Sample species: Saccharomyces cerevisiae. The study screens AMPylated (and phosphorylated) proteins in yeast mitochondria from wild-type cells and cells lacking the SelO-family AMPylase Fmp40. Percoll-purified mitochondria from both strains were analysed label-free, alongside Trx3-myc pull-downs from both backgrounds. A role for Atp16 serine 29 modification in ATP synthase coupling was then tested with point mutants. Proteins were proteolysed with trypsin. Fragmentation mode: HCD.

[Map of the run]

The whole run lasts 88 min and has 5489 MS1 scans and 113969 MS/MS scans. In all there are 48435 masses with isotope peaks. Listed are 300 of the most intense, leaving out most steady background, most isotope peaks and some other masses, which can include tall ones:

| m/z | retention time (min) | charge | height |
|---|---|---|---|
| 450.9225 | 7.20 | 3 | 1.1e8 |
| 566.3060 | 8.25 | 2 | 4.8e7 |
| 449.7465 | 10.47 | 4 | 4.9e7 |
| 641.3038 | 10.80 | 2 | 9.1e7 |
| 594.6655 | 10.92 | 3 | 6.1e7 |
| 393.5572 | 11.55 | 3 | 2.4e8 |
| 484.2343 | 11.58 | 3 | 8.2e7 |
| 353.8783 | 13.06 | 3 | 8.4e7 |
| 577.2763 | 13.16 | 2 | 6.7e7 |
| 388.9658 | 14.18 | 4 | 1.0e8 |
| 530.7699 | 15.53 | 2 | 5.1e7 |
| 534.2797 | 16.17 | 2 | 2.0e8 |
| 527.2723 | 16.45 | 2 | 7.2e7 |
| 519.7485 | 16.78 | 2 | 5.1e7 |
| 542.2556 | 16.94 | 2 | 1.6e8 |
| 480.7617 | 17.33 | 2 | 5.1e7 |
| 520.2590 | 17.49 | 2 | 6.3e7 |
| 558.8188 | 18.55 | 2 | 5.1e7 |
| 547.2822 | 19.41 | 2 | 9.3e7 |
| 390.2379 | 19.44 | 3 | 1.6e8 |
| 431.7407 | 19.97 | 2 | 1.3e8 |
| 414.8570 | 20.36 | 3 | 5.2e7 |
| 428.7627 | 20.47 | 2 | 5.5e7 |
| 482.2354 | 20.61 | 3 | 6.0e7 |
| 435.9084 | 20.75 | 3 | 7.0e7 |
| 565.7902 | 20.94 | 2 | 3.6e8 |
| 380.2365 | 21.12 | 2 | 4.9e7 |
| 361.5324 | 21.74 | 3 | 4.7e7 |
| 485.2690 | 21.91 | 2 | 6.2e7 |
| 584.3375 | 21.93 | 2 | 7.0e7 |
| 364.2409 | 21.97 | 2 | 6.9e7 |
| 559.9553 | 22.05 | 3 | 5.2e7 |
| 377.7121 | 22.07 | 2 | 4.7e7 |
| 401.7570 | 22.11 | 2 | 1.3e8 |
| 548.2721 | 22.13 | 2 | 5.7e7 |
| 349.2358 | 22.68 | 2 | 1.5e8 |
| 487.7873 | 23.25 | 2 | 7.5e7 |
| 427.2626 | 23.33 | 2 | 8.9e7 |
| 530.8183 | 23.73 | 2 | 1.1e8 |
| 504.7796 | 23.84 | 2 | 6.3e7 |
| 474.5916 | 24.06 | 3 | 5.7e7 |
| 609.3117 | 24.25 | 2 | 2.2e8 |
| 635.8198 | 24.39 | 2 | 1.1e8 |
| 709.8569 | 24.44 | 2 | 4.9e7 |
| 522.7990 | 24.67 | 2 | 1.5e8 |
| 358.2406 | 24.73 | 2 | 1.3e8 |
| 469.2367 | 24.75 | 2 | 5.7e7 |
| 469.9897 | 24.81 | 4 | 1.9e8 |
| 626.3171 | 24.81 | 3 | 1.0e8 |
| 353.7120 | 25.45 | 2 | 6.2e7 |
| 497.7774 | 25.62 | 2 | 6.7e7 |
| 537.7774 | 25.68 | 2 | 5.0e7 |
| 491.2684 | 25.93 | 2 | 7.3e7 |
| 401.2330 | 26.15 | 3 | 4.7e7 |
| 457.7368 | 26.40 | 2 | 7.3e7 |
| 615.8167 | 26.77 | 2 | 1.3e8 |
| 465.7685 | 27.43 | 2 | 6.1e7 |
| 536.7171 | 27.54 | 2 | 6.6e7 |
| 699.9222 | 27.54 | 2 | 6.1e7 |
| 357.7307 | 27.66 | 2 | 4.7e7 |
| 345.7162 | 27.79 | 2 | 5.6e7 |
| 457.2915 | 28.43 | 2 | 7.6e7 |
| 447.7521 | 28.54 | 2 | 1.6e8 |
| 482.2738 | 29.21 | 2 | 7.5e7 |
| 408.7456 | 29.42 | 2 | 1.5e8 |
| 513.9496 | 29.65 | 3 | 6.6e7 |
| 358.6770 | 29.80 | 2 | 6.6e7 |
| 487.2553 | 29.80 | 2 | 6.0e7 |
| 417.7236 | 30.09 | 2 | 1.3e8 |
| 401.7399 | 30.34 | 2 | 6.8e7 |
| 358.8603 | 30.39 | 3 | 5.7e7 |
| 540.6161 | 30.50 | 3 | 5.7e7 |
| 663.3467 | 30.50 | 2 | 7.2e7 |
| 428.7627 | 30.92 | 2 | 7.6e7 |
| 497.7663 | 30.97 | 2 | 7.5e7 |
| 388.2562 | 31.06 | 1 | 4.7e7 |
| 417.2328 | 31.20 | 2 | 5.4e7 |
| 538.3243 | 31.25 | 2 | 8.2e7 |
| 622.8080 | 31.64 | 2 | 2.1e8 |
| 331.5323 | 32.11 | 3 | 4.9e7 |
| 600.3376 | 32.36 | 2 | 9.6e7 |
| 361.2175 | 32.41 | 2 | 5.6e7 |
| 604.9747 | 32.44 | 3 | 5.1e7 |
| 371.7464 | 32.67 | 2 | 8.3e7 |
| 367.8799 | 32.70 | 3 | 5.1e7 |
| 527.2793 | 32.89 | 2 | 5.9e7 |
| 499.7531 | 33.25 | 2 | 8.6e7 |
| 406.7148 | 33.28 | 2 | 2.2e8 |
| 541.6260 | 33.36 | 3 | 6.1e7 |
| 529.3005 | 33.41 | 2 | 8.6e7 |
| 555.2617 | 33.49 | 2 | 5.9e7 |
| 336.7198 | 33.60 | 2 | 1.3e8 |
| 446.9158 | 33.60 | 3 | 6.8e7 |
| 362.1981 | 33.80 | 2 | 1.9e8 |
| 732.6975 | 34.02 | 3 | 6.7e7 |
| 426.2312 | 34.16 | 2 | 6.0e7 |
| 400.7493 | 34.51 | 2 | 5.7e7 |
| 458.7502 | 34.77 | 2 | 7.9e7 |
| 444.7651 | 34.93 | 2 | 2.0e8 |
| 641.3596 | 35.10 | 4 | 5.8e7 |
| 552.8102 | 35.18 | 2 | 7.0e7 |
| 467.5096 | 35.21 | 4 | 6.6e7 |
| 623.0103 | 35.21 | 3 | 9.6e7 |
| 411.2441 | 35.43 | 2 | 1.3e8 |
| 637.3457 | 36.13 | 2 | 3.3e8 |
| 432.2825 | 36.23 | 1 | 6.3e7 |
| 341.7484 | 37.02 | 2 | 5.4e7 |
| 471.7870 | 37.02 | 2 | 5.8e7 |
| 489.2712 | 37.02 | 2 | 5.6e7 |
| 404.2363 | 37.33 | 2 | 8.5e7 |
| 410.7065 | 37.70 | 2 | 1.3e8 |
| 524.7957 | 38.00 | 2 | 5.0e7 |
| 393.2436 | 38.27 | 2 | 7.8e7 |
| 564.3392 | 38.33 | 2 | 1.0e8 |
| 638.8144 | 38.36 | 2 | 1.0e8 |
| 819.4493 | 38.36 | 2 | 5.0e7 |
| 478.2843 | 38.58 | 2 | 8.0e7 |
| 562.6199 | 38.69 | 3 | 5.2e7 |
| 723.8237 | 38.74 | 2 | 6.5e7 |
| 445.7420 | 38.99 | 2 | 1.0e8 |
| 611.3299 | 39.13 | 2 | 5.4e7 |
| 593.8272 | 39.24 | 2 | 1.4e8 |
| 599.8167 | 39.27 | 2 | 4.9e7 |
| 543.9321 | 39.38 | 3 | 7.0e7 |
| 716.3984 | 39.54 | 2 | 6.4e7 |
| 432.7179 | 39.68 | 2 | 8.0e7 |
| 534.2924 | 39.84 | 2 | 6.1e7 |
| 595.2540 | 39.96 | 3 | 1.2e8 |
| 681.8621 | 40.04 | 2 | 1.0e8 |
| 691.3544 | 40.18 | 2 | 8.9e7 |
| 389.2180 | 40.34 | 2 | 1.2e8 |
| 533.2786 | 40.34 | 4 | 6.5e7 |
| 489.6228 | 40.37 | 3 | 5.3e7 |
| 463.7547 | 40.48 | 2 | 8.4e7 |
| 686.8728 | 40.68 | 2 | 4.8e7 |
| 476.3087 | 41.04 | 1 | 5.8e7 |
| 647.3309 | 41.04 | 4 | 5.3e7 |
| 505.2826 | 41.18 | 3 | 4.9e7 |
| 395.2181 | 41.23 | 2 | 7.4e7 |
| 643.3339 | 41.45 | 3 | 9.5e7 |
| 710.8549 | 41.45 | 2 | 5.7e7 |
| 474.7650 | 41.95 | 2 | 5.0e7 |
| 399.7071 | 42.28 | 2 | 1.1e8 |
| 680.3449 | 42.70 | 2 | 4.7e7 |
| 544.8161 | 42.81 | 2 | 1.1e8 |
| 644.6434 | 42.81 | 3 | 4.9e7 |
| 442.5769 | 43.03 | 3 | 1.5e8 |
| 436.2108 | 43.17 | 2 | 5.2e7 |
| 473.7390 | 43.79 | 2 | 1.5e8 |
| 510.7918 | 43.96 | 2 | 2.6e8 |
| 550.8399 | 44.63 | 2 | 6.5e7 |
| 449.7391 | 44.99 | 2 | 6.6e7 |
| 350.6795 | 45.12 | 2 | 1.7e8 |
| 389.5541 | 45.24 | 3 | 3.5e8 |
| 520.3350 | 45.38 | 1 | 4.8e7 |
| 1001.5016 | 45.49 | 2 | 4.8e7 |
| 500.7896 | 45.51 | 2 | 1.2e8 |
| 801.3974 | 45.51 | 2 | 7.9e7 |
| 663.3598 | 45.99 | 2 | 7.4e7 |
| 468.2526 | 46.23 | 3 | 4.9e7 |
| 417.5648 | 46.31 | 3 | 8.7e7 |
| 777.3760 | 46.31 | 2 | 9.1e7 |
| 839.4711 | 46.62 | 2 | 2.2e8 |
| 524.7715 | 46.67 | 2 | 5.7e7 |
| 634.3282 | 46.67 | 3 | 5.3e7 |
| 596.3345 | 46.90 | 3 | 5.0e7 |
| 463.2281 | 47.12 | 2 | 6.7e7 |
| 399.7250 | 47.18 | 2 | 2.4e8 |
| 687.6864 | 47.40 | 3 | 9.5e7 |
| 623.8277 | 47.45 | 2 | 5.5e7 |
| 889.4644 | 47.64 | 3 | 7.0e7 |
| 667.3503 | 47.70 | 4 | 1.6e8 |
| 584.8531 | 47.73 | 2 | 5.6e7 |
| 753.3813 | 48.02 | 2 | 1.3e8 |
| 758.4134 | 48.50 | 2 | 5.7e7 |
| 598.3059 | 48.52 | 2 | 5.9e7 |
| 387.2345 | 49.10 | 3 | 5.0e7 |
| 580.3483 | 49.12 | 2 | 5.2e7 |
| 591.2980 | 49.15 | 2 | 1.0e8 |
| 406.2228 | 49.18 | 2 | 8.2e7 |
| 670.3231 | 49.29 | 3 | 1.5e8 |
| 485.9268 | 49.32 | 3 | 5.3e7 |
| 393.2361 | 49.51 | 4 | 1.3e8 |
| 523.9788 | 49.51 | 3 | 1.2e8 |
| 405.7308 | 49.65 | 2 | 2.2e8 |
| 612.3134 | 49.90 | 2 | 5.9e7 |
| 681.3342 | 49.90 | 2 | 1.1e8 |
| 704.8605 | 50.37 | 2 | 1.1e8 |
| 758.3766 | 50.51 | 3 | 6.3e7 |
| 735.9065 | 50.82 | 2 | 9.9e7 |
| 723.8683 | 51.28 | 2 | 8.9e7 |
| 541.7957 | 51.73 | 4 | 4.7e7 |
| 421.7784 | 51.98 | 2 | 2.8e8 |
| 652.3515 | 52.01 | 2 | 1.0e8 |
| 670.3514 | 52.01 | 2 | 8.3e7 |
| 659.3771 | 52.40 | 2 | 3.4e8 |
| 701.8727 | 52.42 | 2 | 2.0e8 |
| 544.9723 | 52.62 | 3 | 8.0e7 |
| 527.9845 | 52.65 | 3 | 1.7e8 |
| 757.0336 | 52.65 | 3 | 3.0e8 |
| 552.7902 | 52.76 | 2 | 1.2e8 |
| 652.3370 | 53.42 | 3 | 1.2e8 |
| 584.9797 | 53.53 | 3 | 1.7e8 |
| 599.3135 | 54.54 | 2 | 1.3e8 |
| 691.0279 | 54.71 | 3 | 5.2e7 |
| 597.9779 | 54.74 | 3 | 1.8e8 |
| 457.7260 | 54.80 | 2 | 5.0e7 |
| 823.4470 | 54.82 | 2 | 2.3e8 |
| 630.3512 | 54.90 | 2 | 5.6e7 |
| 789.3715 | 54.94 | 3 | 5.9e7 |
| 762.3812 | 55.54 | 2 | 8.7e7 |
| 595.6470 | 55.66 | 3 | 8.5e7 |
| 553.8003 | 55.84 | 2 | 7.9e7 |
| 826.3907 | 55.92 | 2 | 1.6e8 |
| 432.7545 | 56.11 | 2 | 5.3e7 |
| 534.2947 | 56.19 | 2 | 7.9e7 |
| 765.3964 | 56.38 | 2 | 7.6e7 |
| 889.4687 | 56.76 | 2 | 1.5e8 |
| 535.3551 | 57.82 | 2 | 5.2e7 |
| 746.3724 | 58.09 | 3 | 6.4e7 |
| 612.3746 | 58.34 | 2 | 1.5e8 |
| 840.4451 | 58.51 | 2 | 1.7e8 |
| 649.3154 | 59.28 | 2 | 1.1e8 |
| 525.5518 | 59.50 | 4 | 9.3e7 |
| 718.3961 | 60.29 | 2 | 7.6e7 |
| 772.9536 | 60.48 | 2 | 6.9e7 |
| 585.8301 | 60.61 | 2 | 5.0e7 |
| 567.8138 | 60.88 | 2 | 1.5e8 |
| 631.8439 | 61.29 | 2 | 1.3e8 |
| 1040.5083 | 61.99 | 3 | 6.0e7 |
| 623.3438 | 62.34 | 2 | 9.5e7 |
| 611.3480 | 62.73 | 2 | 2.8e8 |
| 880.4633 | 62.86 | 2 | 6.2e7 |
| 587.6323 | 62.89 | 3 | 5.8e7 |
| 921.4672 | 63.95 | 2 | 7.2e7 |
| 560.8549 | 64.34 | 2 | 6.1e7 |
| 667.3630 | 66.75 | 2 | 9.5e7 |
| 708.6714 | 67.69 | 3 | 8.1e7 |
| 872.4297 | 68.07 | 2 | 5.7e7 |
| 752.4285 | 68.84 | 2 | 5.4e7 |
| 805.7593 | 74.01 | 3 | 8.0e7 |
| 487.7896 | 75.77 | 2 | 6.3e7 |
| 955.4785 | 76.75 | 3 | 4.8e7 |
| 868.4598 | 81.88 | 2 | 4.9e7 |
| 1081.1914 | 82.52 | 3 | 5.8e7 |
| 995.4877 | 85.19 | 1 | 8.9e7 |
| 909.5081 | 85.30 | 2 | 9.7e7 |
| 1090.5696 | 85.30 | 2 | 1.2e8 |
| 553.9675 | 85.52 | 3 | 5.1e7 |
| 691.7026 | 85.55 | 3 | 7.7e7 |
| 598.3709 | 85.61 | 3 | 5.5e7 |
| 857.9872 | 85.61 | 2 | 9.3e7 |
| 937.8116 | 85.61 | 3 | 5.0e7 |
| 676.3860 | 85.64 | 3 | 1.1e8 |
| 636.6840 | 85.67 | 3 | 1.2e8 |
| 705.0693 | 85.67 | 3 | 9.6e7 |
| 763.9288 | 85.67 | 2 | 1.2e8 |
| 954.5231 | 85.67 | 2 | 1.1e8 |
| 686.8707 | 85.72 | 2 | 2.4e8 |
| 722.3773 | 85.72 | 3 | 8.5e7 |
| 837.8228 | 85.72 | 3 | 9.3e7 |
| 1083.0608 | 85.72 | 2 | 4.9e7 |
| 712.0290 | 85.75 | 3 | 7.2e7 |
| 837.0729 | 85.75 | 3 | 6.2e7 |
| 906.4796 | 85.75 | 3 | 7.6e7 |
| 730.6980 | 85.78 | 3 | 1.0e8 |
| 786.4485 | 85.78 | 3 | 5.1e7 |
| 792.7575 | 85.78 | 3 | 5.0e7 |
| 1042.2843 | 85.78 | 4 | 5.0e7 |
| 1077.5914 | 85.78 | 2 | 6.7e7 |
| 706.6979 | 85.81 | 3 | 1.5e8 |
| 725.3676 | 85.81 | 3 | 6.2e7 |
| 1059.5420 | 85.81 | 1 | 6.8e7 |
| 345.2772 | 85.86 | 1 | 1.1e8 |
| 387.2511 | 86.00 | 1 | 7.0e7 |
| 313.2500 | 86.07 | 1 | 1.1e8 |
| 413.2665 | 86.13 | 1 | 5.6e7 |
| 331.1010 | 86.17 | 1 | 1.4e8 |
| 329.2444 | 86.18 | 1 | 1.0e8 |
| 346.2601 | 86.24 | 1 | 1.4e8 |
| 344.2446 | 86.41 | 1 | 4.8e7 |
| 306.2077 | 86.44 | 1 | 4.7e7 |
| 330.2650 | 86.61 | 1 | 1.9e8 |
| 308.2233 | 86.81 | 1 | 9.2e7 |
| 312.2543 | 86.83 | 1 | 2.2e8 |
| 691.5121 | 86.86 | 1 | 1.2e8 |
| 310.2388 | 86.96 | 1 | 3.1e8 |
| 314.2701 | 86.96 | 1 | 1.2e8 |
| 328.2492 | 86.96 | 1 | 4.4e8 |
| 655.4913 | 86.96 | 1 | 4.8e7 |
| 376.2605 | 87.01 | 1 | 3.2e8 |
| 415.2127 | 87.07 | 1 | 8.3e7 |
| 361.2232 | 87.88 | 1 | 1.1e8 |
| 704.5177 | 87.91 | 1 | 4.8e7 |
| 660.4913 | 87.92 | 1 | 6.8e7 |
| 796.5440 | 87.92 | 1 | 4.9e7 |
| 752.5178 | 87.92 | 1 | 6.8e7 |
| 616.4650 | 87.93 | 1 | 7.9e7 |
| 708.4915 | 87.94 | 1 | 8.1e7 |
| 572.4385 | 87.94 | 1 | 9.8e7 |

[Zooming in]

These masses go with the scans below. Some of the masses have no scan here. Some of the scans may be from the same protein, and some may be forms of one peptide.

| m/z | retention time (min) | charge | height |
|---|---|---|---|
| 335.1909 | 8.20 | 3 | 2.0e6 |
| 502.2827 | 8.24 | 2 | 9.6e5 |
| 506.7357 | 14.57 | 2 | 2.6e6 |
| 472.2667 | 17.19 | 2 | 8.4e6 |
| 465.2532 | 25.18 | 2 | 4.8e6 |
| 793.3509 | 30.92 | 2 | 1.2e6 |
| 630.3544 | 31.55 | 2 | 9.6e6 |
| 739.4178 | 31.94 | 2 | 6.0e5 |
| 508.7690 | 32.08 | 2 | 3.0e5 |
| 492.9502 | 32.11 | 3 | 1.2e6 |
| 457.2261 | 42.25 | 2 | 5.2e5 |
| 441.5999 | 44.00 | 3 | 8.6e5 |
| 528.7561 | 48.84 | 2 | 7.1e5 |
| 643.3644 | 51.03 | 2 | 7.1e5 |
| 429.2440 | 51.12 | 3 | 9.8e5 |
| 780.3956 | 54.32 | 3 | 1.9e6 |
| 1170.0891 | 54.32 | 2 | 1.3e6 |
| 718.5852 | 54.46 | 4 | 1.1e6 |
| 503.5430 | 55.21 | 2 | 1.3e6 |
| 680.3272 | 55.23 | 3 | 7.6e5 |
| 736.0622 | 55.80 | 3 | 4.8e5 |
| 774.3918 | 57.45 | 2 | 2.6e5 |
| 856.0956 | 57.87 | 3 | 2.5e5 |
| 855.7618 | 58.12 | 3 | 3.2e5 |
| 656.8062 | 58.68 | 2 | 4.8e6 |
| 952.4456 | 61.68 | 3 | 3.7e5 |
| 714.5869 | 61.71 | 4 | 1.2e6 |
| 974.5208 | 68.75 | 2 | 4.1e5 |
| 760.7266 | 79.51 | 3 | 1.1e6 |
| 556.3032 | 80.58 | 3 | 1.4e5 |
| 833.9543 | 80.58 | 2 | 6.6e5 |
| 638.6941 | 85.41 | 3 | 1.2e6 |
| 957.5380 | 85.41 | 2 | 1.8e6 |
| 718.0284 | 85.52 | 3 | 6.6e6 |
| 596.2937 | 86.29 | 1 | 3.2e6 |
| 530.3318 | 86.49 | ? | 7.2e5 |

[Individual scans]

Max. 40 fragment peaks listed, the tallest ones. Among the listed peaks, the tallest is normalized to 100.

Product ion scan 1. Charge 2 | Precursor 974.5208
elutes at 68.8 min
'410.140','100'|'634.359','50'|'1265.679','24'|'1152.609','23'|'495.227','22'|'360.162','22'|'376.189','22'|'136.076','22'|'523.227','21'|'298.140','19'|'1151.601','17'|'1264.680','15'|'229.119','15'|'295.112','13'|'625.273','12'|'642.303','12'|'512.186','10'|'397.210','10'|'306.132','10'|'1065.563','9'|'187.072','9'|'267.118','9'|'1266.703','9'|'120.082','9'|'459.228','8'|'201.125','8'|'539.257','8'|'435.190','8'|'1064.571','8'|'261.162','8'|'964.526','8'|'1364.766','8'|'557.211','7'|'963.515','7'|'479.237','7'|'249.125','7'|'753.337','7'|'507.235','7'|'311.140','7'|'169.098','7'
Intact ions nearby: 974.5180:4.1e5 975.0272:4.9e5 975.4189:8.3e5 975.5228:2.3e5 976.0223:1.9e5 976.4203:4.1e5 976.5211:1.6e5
Fragment ions: y(6) 634.359 | y(11) M+1 1152.609 | y(11) 1151.601 | y(12) 1264.680 | imm. F 120.082 | b(2) 201.125 | y(10) 1064.571 | y(9) M+1 964.526 | y(9) 963.515
Interpretation: ISSPAEVLSTSEIPFSGVK
Confidence in the match: 90%

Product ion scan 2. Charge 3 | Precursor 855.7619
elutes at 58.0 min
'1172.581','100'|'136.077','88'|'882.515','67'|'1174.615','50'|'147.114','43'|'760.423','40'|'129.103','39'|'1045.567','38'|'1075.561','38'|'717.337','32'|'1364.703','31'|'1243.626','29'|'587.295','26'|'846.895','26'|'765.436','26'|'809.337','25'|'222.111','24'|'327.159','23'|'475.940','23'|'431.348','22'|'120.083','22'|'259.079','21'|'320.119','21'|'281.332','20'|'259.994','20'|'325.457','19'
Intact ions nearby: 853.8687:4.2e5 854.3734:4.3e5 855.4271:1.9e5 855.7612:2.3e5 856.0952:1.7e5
Fragment ions: y(11) 1172.581 | imm. Y 136.077 | b(8) 882.515 | b(10) 1174.615 | y(1) 147.114 | y(7) 760.423 | y(1)-H2O 129.103 | b(9) 1045.567 | y(12) 1243.626
Interpretation: DRPIISSLYEM(+15.99)APDEADTLNAVK with an M+1 precursor
Confidence in the match: 90%

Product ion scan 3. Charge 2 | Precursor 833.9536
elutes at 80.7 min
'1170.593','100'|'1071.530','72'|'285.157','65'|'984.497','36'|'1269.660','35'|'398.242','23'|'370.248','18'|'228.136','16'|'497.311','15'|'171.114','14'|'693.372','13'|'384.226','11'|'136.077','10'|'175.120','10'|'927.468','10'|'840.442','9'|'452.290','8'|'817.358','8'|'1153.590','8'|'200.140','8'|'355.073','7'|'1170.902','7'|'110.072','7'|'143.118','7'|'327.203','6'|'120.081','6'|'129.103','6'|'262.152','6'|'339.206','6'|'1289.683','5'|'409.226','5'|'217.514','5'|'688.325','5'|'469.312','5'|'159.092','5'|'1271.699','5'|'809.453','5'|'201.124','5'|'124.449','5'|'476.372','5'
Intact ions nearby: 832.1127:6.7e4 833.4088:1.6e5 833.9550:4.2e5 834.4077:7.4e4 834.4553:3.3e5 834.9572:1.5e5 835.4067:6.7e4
Fragment ions: y(11) 1170.593 | y(10) 1071.530 | b(3) 285.157 | y(9) 984.497 | y(12) 1269.660 | b(4) 398.242 | a(4) 370.248 | internal IN 228.136 | b(5) 497.311 | b(2) 171.114 | y(6) 693.372 | y(1) 175.120 | y(8) 927.468 | y(7) 840.442 | internal IN-CO 200.140 | a(2) 143.118 | internal NLV 327.203 | imm. F 120.081 | y(2) 262.152 | y(3) 409.226 | b(9)-H2O 809.453
Interpretation: GINLVVSGSFGNIFSR
Confidence in the match: 99%

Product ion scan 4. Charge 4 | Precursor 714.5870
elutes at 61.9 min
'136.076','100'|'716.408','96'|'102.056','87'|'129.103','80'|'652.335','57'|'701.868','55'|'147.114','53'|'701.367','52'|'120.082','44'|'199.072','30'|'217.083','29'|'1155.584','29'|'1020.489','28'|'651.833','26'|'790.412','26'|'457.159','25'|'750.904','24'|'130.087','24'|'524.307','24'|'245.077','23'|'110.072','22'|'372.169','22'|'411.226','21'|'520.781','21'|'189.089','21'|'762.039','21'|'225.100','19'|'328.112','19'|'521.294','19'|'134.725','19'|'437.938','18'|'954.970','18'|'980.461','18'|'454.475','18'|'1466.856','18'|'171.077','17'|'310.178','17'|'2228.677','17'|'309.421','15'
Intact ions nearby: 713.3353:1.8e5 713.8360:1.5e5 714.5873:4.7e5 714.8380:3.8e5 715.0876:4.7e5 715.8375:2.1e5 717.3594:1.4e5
Fragment ions: imm. Y 136.076 | a(1) 102.056 | y(1)-H2O 129.103 | y(11)++ M+1 701.868 | y(1) 147.114 | y(11)++ 701.367 | imm. F 120.082 | b(2)-H2O 199.072 | b(2) 217.083 | y(9) 1155.584 | y(10)++ 651.833 | y(6) 790.412 | b(4)-H2O 457.159 | y(12)++ 750.904 | y(1)-NH3 130.087 | y(4) 524.307 | internal DE 245.077 | imm. H 110.072 | y(3) 411.226 | y(8)++ 520.781 | a(2) 189.089 | b(3)-H2O 328.112 | y(2) 310.178
Interpretation: ESEEVDKMYDEVVFDHLHEITYK
Confidence in the match: 99%

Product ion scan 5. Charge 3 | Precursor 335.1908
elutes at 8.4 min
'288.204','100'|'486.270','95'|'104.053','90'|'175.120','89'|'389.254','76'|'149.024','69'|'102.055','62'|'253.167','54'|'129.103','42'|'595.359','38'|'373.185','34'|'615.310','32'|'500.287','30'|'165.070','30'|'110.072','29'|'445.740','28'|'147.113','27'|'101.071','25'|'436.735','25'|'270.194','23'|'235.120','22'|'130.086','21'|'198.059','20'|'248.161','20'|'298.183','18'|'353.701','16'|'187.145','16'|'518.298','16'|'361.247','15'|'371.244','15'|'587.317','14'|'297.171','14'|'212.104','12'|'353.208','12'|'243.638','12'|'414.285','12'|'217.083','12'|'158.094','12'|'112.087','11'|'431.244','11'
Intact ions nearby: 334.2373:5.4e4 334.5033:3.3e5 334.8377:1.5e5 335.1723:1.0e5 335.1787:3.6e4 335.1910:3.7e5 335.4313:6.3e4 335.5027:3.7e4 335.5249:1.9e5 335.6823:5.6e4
Fragment ions: y(2) 288.204 | b(4) 486.270 | y(1) 175.120 | y(3) 389.254 | imm. E 102.055 | b(2)-NH3 253.167 | internal RTD 373.185 | b(5) 615.310 | y(4)-H2O 500.287 | y(7)++ 445.740 | y(7)-H2O++ 436.735 | b(2) 270.194 | y(4) 518.298 | b(3) 371.244 | a(5) 587.317 | b(4)++ 243.638 | internal TD 217.083 | y(1)-NH3 158.094 | imm. R-NH3 112.087
Interpretation: LRTDETLR
Confidence in the match: 99%

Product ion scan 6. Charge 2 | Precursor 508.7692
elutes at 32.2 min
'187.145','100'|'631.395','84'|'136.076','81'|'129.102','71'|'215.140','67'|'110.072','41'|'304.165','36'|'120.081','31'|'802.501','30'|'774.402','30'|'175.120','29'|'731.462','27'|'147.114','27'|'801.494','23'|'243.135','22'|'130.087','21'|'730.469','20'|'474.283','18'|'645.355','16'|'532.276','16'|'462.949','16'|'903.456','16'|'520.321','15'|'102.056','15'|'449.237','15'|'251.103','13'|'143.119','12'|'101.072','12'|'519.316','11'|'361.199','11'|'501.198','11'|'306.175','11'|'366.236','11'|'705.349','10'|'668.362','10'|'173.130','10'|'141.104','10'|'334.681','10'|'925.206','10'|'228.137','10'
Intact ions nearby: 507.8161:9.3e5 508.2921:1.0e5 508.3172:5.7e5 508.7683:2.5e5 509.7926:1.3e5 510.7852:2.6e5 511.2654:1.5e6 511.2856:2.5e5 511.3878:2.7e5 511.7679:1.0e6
Fragment ions: a(2) 215.140 | y(2) 304.165 | y(6) 774.402 | y(1) 175.120 | b(2) 243.135 | y(5) 645.355 | y(4) 532.276 | y(7) 903.456 | imm. E 102.056
Interpretation: LEELIDER
Confidence in the match: 99%

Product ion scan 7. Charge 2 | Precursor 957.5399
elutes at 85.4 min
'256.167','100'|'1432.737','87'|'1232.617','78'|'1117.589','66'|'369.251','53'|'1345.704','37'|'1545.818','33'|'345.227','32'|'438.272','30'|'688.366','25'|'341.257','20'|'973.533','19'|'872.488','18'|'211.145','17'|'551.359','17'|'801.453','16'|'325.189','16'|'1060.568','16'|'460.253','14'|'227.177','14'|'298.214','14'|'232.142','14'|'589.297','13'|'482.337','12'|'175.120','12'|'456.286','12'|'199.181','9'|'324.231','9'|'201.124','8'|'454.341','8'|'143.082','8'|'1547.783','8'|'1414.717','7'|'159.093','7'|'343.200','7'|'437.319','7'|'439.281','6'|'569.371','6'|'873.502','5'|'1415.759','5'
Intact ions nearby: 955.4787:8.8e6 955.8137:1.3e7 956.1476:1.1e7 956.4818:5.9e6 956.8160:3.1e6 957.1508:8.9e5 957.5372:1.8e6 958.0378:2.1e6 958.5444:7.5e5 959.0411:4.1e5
Fragment ions: b(3) 256.167 | y(14) 1432.737 | y(12) 1232.617 | y(11) 1117.589 | b(4) 369.251 | y(13) 1345.704 | y(15) 1545.818 | y(3) 345.227 | y(6) 688.366 | a(4) 341.257 | y(9) 973.533 | y(8) 872.488 | b(6)-H2O 551.359 | y(7) 801.453 | y(10) 1060.568 | y(4) 460.253 | internal LL 227.177 | internal ALL 298.214 | y(2) 232.142 | y(5) 589.297 | b(5) 482.337 | y(1) 175.120 | internal LL-CO 199.181 | internal LS 201.124 | a(5) 454.341 | b(2) 143.082 | y(14)-H2O 1414.717 | b(6) 569.371
Interpretation: AALLLSLDGSTAIVEDIGR
Confidence in the match: 99%

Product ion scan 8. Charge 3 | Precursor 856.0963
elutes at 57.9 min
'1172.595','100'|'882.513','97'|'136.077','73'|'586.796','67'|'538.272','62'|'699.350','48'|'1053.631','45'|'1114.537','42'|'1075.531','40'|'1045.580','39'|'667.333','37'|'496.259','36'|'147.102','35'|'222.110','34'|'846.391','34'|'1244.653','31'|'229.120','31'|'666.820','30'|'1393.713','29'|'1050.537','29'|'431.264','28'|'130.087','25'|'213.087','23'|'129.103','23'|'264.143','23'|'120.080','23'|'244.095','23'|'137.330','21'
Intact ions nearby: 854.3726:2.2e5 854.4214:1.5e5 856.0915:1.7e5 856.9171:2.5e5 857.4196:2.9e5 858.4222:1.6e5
Fragment ions: y(11) 1172.595 | b(8) 882.513 | imm. Y 136.077 | y(11)++ 586.796 | y(10)++ 538.272 | y(10) 1075.531 | b(9) 1045.580 | y(4) 431.264 | y(1)-NH3 130.087 | internal PD 213.087 | y(1)-H2O 129.103
Interpretation: DRPIISSLYEM(+15.99)APDEADTLNAVK with an M+2 precursor
Confidence in the match: 60%
Runners-up: another sequence or form 40%

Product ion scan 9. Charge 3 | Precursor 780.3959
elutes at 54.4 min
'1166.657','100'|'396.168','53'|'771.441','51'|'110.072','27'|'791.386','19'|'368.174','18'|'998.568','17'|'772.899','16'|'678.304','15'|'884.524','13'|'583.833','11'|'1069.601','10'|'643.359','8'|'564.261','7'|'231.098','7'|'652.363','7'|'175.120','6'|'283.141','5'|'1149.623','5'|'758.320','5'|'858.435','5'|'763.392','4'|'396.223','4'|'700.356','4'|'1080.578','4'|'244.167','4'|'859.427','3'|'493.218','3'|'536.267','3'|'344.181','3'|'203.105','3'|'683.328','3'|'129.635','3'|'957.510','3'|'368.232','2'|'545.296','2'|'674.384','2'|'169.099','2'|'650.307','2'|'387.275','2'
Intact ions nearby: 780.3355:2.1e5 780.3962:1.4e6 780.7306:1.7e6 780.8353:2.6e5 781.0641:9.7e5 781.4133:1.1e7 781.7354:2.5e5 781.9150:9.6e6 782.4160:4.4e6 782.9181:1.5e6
Fragment ions: b(2) 231.098 | y(8) 858.435 | b(6) 700.356 | y(2) 244.167 | b(3) 344.181 | a(2) 203.105 | b(6)-NH3 683.328 | y(9) 957.510 | y(5) 545.296
Interpretation: TEIIENPVVEEEVNAQTEAPK
Confidence in the match: 90%

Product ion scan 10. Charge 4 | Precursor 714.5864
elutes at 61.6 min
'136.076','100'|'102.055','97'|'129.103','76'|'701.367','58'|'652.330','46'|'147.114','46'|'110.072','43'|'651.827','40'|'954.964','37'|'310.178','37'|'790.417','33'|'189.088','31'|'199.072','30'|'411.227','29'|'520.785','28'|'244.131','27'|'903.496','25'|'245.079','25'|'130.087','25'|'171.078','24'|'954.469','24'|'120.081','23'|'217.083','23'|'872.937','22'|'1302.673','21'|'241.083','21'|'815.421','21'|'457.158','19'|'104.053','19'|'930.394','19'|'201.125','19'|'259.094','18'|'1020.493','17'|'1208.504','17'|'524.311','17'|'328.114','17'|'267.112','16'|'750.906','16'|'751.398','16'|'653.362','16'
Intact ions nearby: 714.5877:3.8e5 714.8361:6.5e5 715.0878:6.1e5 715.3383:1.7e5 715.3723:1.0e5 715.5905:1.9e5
Same precursor as scan 4 and at about the same time. The peaks in common include that scan's y(2), y(3), y(4), y(6), y(8)++, y(10)++, y(11)++ and y(12)++.
Fragment ions: imm. Y 136.076 | a(1) 102.055 | y(1)-H2O 129.103 | y(11)++ 701.367 | y(10)++ M+1 652.330 | y(1) 147.114 | imm. H 110.072 | y(10)++ 651.827 | y(15)++ M+1 954.964 | y(2) 310.178 | y(6) 790.417 | a(2) 189.088 | b(2)-H2O 199.072 | y(3) 411.227 | y(8)++ 520.785 | internal DK 244.131 | y(7) 903.496 | internal DE 245.079 | y(1)-NH3 130.087 | y(15)++ 954.469 | imm. F 120.081 | b(2) 217.083 | y(14)++ 872.937 | y(10) 1302.673 | internal EE-H2O 241.083 | y(13)++ 815.421 | b(4)-H2O 457.158 | imm. M 104.053 | b(8)-H2O 930.394 | internal EE 259.094 | y(4) 524.311 | b(3)-H2O 328.114 | internal HE 267.112 | y(12)++ 750.906 | y(5) 653.362
Interpretation: ESEEVDKMYDEVVFDHLHEITYK
Confidence in the match: 99%

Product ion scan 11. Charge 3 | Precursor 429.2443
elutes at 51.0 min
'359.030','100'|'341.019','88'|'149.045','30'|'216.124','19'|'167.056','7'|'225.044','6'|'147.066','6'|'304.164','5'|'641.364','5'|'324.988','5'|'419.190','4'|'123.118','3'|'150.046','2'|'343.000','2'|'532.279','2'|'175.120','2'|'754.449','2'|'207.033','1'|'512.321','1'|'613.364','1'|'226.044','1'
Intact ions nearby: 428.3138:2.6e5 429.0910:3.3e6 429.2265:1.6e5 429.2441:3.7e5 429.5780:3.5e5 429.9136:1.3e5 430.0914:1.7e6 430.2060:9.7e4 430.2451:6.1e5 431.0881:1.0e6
Compared with scan 6, this peptide measures about 269.19 Da heavier. Shared peaks include that scan's y(1), y(2) and y(4). Shifted by that mass: that scan's b(2) to 512.321 (b(4) here).
Fragment ions: y(2) 304.164 | b(5) 641.364 | y(3) 419.190 | y(4) 532.279 | y(1) 175.120 | b(6) 754.449 | b(4) 512.321
Interpretation: LRLEELIDER
Confidence in the match: 90%

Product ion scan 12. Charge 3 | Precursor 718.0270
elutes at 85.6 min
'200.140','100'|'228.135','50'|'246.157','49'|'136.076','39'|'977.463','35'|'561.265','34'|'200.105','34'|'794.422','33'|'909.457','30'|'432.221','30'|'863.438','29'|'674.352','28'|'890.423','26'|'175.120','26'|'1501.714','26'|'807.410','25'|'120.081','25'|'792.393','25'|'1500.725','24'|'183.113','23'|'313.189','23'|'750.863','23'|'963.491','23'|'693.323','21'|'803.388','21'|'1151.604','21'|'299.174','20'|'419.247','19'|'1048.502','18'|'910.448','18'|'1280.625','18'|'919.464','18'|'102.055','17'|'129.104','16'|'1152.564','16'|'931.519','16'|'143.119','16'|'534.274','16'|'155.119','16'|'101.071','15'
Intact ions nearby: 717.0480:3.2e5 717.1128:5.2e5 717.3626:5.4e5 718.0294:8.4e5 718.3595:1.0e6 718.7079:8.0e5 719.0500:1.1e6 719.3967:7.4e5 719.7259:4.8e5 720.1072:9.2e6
Fragment ions: y(2) 246.157 | imm. Y 136.076 | y(9) 977.463 | y(5) 561.265 | y(4) 432.221 | b(8) 863.438 | y(6) 674.352 | y(8) 890.423 | y(1) 175.120 | imm. F 120.081 | internal VAAA 313.189 | internal PGVEFY 693.323 | y(7) 803.388 | y(10) 1048.502 | imm. E 102.055 | a(2) 143.119
Interpretation: VAPGVEFYVAAASSEIEADAR
Confidence in the match: 99%

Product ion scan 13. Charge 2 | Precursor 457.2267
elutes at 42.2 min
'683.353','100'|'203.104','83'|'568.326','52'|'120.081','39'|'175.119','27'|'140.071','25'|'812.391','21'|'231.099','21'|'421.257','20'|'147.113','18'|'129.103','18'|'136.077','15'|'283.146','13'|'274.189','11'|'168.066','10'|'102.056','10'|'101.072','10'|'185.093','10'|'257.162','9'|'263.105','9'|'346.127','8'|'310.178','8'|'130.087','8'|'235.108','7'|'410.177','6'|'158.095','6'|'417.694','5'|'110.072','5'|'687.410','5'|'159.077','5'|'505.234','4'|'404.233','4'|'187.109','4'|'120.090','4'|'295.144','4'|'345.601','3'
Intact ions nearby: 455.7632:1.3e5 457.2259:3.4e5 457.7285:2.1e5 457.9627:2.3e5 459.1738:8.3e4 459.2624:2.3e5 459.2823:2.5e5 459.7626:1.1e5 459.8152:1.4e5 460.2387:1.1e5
Fragment ions: y(5) 683.353 | a(2) 203.104 | y(4) 568.326 | imm. F 120.081 | y(1) 175.119 | y(6) 812.391 | b(2) 231.099 | y(3) 421.257 | y(2) 274.189 | imm. E 102.056 | y(2)-NH3 257.162 | internal DF 263.105 | b(3) 346.127 | internal DF-CO 235.108 | y(1)-NH3 158.095 | y(3)-NH3 404.233 | internal FF 295.144
Interpretation: TEDFFVR
Confidence in the match: 99%

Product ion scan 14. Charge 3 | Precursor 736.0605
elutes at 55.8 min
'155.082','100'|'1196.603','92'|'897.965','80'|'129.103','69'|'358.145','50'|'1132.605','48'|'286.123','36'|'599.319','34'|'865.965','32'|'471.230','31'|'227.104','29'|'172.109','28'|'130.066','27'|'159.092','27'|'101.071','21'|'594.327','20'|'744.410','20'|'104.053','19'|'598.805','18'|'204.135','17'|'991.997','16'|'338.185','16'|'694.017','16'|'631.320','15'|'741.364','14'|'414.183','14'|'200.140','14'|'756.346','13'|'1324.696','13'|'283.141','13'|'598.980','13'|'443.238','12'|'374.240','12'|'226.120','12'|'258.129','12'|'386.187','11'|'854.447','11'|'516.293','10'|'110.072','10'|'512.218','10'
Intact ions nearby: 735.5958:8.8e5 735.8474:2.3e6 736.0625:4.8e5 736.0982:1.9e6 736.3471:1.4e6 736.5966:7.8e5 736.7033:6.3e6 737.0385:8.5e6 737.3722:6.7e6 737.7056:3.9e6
Fragment ions: imm. Q 101.071 | y(3)-NH3 443.238 | imm. H 110.072
Interpretation: SLAPEVHQQISKQLADRER with an M+1 precursor
Confidence in the match: 25%
Runners-up: NLVSLIN(+0.98)GHPYLEVAHVSSR 10%; another sequence or form 65%
The fragments do not clearly separate these candidates.

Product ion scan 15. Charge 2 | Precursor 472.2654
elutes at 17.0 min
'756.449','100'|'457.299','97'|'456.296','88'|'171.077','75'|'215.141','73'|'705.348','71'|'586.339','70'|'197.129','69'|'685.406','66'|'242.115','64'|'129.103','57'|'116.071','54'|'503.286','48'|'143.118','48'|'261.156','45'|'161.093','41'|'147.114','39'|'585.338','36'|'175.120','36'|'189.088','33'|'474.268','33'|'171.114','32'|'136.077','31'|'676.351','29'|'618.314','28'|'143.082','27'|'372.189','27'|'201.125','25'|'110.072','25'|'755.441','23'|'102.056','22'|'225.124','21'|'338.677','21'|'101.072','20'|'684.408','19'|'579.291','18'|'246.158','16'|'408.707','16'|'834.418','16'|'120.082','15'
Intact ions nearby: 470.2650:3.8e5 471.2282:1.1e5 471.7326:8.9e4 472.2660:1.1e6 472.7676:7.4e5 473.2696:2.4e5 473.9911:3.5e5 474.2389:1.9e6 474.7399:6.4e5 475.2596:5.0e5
Fragment ions: y(4) 456.296 | b(2)-H2O 171.077 | b(3)-H2O 242.115 | a(2) 161.093 | y(5) 585.338 | y(1) 175.120 | b(2) 189.088 | y(7) 755.441 | imm. E 102.056 | y(6) 684.408 | y(2) 246.158
Interpretation: STAVEPLAR
Confidence in the match: 99%

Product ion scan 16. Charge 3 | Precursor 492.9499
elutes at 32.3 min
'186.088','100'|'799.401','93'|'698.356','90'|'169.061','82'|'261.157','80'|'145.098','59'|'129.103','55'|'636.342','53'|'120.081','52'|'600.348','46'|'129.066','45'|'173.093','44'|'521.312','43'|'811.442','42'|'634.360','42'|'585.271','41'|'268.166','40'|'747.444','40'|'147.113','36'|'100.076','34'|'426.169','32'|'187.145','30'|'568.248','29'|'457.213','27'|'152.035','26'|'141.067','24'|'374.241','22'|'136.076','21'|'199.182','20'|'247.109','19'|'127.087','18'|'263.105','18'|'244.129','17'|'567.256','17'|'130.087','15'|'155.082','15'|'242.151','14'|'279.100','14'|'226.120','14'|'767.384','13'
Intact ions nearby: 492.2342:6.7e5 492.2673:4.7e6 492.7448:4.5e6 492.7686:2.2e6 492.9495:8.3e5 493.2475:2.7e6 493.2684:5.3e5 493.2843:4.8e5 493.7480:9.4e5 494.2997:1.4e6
Fragment ions: y(5) 600.348 | b(2) 242.151
Interpretation: IQAAGVSHIPNLTR
Confidence in the match: 60%
Runners-up: M(+15.99)VQLRRTITTNK 5%; another sequence or form 35%
The fragments do not clearly separate these candidates.

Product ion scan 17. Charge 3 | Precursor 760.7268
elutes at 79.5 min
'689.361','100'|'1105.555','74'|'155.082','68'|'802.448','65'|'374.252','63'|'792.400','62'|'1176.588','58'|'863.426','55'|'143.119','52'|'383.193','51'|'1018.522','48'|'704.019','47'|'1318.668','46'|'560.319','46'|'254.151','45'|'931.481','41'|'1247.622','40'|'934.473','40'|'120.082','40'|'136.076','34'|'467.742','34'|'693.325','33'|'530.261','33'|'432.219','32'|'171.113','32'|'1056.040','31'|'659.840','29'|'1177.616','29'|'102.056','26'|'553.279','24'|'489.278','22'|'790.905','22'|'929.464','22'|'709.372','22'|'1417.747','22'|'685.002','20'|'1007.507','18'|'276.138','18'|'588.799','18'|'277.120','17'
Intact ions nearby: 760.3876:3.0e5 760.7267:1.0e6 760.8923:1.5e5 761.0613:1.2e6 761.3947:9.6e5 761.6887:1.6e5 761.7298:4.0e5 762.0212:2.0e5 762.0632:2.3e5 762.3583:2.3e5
Relative to scan 12, this peptide measures about 128.10 Da heavier. Recurring here: that scan's b(8). Moved by the same mass: scan 12's y(2) to 374.252 (y(3) here), y(4) to 560.319 (y(5) here), y(5) to 689.361 (y(6) here), y(6) to 802.448 (y(7) here), y(7) to 931.481 (y(8) here).
Fragment ions: y(6) 689.361 | y(10) 1105.555 | internal PG 155.082 | y(7) 802.448 | y(3) 374.252 | y(11) 1176.588 | b(8) 863.426 | a(2) 143.119 | internal PGVE 383.193 | y(9) 1018.522 | y(20)+++ 704.019 | y(13) 1318.668 | y(5) 560.319 | internal PGV 254.151 | y(8) 931.481 | y(12) 1247.622 | imm. F 120.082 | imm. Y 136.076 | internal PGVEFY 693.325 | internal PGVEF 530.261 | b(2) 171.113 | y(13)++ 659.840 | imm. E 102.056 | y(10)++ 553.279 | y(4) 489.278 | y(15)++ 790.905 | y(14)++ 709.372 | y(14) 1417.747 | y(11)++ 588.799 | internal EF 277.120
Interpretation: VAPGVEFYVAAASSEIEADARK
Confidence in the match: 99%

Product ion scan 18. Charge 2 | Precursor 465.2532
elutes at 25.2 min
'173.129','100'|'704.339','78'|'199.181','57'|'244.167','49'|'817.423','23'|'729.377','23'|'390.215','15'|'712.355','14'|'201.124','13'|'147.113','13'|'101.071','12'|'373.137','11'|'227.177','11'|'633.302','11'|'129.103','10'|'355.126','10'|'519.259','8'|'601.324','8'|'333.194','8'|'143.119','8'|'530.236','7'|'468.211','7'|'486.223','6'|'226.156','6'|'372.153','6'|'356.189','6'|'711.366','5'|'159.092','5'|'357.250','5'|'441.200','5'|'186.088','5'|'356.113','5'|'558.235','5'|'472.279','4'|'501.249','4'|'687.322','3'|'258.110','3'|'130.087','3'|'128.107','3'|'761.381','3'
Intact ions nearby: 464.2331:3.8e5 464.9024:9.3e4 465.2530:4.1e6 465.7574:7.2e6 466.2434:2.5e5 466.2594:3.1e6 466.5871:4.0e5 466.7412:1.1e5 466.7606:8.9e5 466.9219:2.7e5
Fragment ions: a(2) 173.129 | y(2) 244.167 | y(6) 729.377 | y(6)-NH3 712.355 | b(2) 201.124 | y(1) 147.113 | imm. Q 101.071 | internal QED 373.137 | y(1)-H2O 129.103 | internal QED-H2O 355.126 | y(5) 601.324 | internal LQED 486.223 | y(2)-H2O 226.156 | y(6)-H2O++ 356.189 | y(6)-H2O 711.366 | y(3) 357.250 | b(4)-NH3 441.200 | y(4) 472.279 | internal QE 258.110 | y(1)-NH3 130.087
Interpretation: SLQEDIPK
Confidence in the match: 99%
Likely interfering peptide: IIANEGWK (2+), giving b(2) 227.177 | y(2) 333.194 | y(3) 390.215 | y(4) 519.259 | y(5) 633.302 | y(6) 704.339 | y(7) 817.423

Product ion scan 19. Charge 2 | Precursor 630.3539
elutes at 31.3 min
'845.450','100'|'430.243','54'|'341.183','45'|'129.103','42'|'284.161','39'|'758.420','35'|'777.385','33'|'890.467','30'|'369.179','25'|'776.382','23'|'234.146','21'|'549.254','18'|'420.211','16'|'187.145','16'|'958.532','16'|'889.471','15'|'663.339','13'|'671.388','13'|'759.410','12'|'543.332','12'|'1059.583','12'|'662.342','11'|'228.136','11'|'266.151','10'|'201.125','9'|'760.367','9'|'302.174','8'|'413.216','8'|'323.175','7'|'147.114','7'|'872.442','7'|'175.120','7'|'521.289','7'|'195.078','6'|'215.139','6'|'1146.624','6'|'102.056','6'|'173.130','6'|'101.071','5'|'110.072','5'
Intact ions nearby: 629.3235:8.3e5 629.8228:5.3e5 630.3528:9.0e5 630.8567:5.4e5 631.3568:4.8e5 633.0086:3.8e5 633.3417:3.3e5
Fragment ions: y(8) 845.450 | y(4) 430.243 | b(3)-H2O 284.161 | y(7) 758.420 | internal TI-CO 187.145 | y(9) 958.532 | y(6) 671.388 | y(5) 543.332 | y(10) 1059.583 | b(2) 201.125 | b(3) 302.174 | y(4)-NH3 413.216 | y(1) 175.120 | y(10)-H2O++ 521.289 | internal TI 215.139 | y(11) 1146.624 | a(2) 173.130 | imm. Q 101.071
Interpretation: LSTISSQIPGTR
Confidence in the match: 99%

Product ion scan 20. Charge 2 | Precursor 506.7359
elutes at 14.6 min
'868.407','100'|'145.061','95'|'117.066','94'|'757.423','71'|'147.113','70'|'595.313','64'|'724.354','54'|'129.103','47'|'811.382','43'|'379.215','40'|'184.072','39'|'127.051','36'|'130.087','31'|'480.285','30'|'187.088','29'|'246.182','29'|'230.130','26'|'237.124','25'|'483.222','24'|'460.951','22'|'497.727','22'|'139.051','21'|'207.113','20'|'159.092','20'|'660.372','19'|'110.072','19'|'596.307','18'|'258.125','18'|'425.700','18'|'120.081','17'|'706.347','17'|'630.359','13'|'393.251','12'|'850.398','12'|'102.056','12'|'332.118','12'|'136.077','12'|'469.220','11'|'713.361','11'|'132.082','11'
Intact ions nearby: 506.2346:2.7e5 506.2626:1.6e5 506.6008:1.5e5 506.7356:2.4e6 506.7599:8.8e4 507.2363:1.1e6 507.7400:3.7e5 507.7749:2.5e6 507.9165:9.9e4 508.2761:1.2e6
Fragment ions: y(8) 868.407 | b(2) 145.061 | a(2) 117.066 | y(1) 147.113 | y(5) 595.313 | y(6) 724.354 | y(1)-H2O 129.103 | y(7) 811.382 | b(3)-H2O 184.072 | b(2)-H2O 127.051 | y(1)-NH3 130.087 | y(4) 480.285 | y(2) 246.182 | p-H2O++ 497.727 | y(8)-H2O++ 425.700 | imm. F 120.081 | y(6)-H2O 706.347 | y(3) 393.251 | y(8)-H2O 850.398 | imm. E 102.056 | y(9)-H2O++ 469.220
Interpretation: GSGSEDSFVK
Confidence in the match: 99%

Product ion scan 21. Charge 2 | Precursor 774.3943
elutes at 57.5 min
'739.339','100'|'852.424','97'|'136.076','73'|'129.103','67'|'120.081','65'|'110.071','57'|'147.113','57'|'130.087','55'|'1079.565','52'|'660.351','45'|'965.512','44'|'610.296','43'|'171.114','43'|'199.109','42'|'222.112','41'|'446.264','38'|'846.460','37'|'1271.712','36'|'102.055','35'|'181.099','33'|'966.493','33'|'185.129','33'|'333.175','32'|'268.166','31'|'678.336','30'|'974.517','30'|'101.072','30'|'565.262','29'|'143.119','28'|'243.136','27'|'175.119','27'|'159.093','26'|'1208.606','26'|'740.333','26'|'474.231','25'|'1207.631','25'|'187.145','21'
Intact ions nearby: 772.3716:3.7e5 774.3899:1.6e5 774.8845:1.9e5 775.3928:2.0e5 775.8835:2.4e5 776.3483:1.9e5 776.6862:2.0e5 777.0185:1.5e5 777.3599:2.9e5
Fragment ions: y(6) 739.339 | y(7) 852.424 | imm. Y 136.076 | y(8) 965.512 | y(5) 610.296 | a(2) 199.109 | a(1) 102.055 | imm. Q 101.072 | b(5)-H2O 565.262 | y(1) 175.119 | y(10) 1208.606
Interpretation: EPLENLIESGYQR
Confidence in the match: 98%

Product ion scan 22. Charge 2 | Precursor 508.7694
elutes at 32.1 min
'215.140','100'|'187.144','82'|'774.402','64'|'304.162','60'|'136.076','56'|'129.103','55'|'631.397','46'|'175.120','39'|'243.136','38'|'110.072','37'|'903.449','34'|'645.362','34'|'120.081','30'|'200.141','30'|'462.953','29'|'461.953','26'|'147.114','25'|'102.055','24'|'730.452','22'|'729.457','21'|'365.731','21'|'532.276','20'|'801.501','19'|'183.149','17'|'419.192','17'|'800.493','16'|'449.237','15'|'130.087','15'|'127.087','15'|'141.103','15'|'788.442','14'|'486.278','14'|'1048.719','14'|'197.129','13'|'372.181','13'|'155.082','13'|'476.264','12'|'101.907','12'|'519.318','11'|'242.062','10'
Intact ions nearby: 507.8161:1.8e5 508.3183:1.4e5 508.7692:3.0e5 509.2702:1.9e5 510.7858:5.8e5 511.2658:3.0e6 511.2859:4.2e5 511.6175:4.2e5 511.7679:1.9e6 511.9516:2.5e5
Same precursor as scan 6 and at about the same time. Recurring here: scan 6's b(2), y(1), y(2), y(4), y(5), y(6) and y(7).
Fragment ions: a(2) 215.140 | y(6) 774.402 | y(2) 304.162 | y(1) 175.120 | b(2) 243.136 | y(7) 903.449 | y(5) 645.362 | imm. E 102.055 | y(4) 532.276 | y(3) 419.192 | b(3) 372.181
Interpretation: LEELIDER
Confidence in the match: 99%

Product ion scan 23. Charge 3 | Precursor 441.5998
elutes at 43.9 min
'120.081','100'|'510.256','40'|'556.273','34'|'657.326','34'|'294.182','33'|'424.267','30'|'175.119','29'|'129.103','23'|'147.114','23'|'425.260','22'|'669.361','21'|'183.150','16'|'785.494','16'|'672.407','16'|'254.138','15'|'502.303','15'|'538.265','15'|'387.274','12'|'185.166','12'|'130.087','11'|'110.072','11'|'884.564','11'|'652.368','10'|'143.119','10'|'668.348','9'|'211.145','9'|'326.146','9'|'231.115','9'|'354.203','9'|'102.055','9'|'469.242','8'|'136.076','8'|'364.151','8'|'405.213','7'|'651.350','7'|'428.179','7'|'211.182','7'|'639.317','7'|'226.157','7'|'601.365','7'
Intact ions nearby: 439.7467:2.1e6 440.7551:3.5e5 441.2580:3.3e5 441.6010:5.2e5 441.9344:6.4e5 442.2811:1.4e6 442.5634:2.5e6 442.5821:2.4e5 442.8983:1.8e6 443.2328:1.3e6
Fragment ions: y(1) 175.119 | y(7) 785.494 | y(6) 672.407 | y(4) 502.303 | y(3) 387.274 | imm. H 110.072 | y(8) 884.564 | y(5) 601.365
Interpretation: ISTHVIAVDVLR
Confidence in the match: 99%

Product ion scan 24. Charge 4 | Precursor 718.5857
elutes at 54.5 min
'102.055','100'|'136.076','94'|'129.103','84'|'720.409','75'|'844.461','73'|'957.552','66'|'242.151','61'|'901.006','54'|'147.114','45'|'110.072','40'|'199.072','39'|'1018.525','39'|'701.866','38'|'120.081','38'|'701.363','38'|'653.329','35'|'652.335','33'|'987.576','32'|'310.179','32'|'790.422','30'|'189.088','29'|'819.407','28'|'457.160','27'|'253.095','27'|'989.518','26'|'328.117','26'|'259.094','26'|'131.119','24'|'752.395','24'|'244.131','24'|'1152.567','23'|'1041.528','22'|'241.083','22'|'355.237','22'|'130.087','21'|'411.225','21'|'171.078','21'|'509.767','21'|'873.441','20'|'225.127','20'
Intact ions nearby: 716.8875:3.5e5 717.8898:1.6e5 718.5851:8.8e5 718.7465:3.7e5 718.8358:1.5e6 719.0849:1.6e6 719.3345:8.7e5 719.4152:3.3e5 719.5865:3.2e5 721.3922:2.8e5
Against scan 4, this peptide measures about 15.99 Da heavier. Recurring here: scan 4's y(1), y(2), y(3), y(6) and y(11)++.
Fragment ions: a(1) 102.055 | imm. Y 136.076 | y(1)-H2O 129.103 | y(1) 147.114 | imm. H 110.072 | b(2)-H2O 199.072 | y(11)++ M+1 701.866 | imm. F 120.081 | y(11)++ 701.363 | y(2) 310.179 | y(6) 790.422 | a(2) 189.088 | b(4)-H2O 457.160 | b(3)-H2O 328.117 | y(1)-NH3 130.087 | y(3) 411.225
Interpretation: ESEEVDKM(+15.99)YDEVVFDHLHEITYK
Confidence in the match: 60%
Runners-up: another sequence or form 40%

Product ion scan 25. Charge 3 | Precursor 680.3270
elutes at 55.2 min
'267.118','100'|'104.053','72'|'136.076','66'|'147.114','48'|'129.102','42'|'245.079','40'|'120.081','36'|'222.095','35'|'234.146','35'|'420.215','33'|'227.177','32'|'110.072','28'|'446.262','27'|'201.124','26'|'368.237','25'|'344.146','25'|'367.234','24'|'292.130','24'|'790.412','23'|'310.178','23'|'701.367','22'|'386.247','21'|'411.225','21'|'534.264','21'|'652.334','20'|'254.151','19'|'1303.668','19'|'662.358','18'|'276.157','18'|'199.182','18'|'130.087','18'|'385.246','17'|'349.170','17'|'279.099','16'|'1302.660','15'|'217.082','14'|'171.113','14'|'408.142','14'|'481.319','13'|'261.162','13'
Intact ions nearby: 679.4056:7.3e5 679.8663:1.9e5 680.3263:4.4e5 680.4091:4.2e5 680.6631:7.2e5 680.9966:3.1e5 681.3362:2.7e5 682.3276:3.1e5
Against scan 10, the neutral mass is about 816.36 Da lighter. Shared peaks include that scan's y(1), y(2), y(3), y(6), y(10) and y(11)++.
Fragment ions: a(2) 267.118 | imm. M 104.053 | imm. Y 136.076 | y(1) 147.114 | y(1)-H2O 129.102 | internal DE 245.079 | imm. F 120.081 | imm. H 110.072 | internal DEV 344.146 | y(6) 790.412 | y(2) 310.178 | y(11)++ 701.367 | y(3) 411.225 | y(10) M+1 1303.668 | y(1)-NH3 130.087 | internal YD 279.099 | y(10) 1302.660 | internal DE-CO 217.082 | internal YDE 408.142
Interpretation: MYDEVVFDHLHEITYK
Confidence in the match: 90%

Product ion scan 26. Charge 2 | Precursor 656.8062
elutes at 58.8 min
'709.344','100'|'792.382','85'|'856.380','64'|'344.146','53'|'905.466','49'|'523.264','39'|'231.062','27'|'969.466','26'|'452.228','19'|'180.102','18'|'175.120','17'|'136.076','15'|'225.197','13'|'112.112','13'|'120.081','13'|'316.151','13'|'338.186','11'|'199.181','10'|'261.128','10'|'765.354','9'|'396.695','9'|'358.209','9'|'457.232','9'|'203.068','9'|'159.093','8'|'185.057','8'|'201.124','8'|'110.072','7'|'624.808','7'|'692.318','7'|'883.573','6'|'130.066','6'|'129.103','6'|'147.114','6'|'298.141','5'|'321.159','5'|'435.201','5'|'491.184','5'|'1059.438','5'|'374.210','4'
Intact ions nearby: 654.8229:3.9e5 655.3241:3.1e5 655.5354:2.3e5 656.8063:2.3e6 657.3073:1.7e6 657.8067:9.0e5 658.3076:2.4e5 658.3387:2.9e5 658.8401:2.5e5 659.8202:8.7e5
Fragment ions: y(5) 709.344 | y(6)-CH4SO 792.382 | y(6) 856.380 | b(3) 344.146 | y(7)-CH4SO 905.466 | y(4) 523.264 | b(2) 231.062 | y(7) 969.466 | y(3) 452.228 | y(1) 175.120 | imm. Y 136.076 | a(3) 316.151 | y(2) 338.186 | internal IM(+15.99) 261.128 | b(4) 457.232 | a(2) 203.068 | imm. W 159.093 | p-CH4SO++ 624.808 | y(5)-NH3 692.318 | y(2)-NH3 321.159 | y(3)-NH3 435.201 | internal IIM(+15.99) 374.210
Interpretation: DDIIM(+15.99)WANYR
Confidence in the match: 99%

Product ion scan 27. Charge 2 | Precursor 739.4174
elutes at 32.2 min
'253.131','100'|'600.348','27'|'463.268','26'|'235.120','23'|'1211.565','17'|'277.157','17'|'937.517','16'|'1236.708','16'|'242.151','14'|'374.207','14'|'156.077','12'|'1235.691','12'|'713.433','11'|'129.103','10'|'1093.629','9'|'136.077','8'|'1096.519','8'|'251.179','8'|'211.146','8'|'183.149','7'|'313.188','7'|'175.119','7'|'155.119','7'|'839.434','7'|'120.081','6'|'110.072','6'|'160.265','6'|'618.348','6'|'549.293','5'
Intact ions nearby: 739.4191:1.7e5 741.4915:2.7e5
Fragment ions: y(5) 600.348 | y(8) 937.517 | b(2) 242.151 | y(12) 1235.691 | y(6) 713.433 | b(3) 313.188 | y(1) 175.119 | imm. H 110.072 | y(12)++ 618.348
Interpretation: IQAAGVSHIPNLTR with an M+1 precursor
Confidence in the match: 90%

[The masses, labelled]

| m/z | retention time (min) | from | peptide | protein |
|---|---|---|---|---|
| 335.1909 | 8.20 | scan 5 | LRTDETLR | YPR010C-A |
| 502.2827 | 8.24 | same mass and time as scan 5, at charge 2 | LRTDETLR | YPR010C-A |
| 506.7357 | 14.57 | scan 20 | GSGSEDSFVK | INH1 |
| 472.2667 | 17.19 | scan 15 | STAVEPLAR | MPM1 |
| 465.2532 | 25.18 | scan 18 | SLQEDIPK | MAS1 |
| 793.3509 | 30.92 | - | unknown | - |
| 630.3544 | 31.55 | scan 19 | LSTISSQIPGTR | MAS1 |
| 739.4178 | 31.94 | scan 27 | IQAAGVSHIPNLTR with an M+1 precursor | GEP3 |
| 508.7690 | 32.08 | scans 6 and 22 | LEELIDER | GEP3 |
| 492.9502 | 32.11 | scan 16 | IQAAGVSHIPNLTR (uncertain) | GEP3, if the peptide is right |
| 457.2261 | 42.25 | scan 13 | TEDFFVR | INH1 |
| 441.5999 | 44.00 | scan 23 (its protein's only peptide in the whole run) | ISTHVIAVDVLR | UPS3 (or a close relative) (rests on one peptide) |
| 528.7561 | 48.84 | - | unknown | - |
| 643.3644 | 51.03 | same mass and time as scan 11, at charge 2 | LRLEELIDER | GEP3 |
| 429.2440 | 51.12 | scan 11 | LRLEELIDER | GEP3 |
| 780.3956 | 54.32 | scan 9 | TEIIENPVVEEEVNAQTEAPK | LYS4 |
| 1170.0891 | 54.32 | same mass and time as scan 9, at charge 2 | TEIIENPVVEEEVNAQTEAPK | LYS4 |
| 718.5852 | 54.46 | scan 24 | ESEEVDKM(+15.99)YDEVVFDHLHEITYK (uncertain) | MAS1, if the peptide is right |
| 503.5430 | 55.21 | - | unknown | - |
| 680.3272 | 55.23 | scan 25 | MYDEVVFDHLHEITYK | MAS1 |
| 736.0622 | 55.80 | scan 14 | SLAPEVHQQISKQLADRER with an M+1 precursor (only a guess) | - |
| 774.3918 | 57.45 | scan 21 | EPLENLIESGYQR | GEP3 |
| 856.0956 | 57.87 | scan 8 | DRPIISSLYEM(+15.99)APDEADTLNAVK with an M+2 precursor (uncertain) | GEP3, if the peptide is right |
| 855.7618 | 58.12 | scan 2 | DRPIISSLYEM(+15.99)APDEADTLNAVK with an M+1 precursor | GEP3 |
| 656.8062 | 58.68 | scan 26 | DDIIM(+15.99)WANYR | MAS1 |
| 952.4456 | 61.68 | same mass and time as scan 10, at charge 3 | ESEEVDKMYDEVVFDHLHEITYK | MAS1 |
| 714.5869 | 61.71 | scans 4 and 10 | ESEEVDKMYDEVVFDHLHEITYK | MAS1 |
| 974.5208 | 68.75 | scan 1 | ISSPAEVLSTSEIPFSGVK | LYS4 |
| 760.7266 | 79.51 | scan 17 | VAPGVEFYVAAASSEIEADARK | LYS4 |
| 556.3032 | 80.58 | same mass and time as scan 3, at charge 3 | GINLVVSGSFGNIFSR | LYS4 |
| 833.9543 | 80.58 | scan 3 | GINLVVSGSFGNIFSR | LYS4 |
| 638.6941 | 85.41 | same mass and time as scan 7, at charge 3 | AALLLSLDGSTAIVEDIGR | MAS1 |
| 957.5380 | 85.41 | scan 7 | AALLLSLDGSTAIVEDIGR | MAS1 |
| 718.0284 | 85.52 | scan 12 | VAPGVEFYVAAASSEIEADAR | LYS4 |
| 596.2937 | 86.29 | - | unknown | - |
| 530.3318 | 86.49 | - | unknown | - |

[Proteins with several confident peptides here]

- Scans 1, 3, 9, 12 and 17: 5 peptides of Homoaconitase, mitochondrial (LYS4, P49367). These scans cover residues 367-388, 460-499 and 590-605 of its 693 residues.
- Scans 2, 6, 11, 21, 22 and 27: 5 peptides of Genetic interactor of prohibitins 3, mitochondrial (GEP3, Q08622). These scans cover residues 271-284, 309-318, 468-480 and 494-516 of its 556 residues. Scans 8 and 16 may belong here too.
- Scans 4, 7, 10, 18, 19, 25 and 26: 6 peptides of Mitochondrial-processing peptidase subunit beta (MAS1, P10507). These scans cover residues 16-27, 114-121, 150-172, 382-400 and 424-433 of its 462 residues. Scan 24 may belong here too.
- Scans 13 and 20: 2 peptides of F(1)-ATPase inhibitor IF(1), mitochondrial (INH1, P01097). These scans cover residues 32-41 and 46-52 of its 85 residues.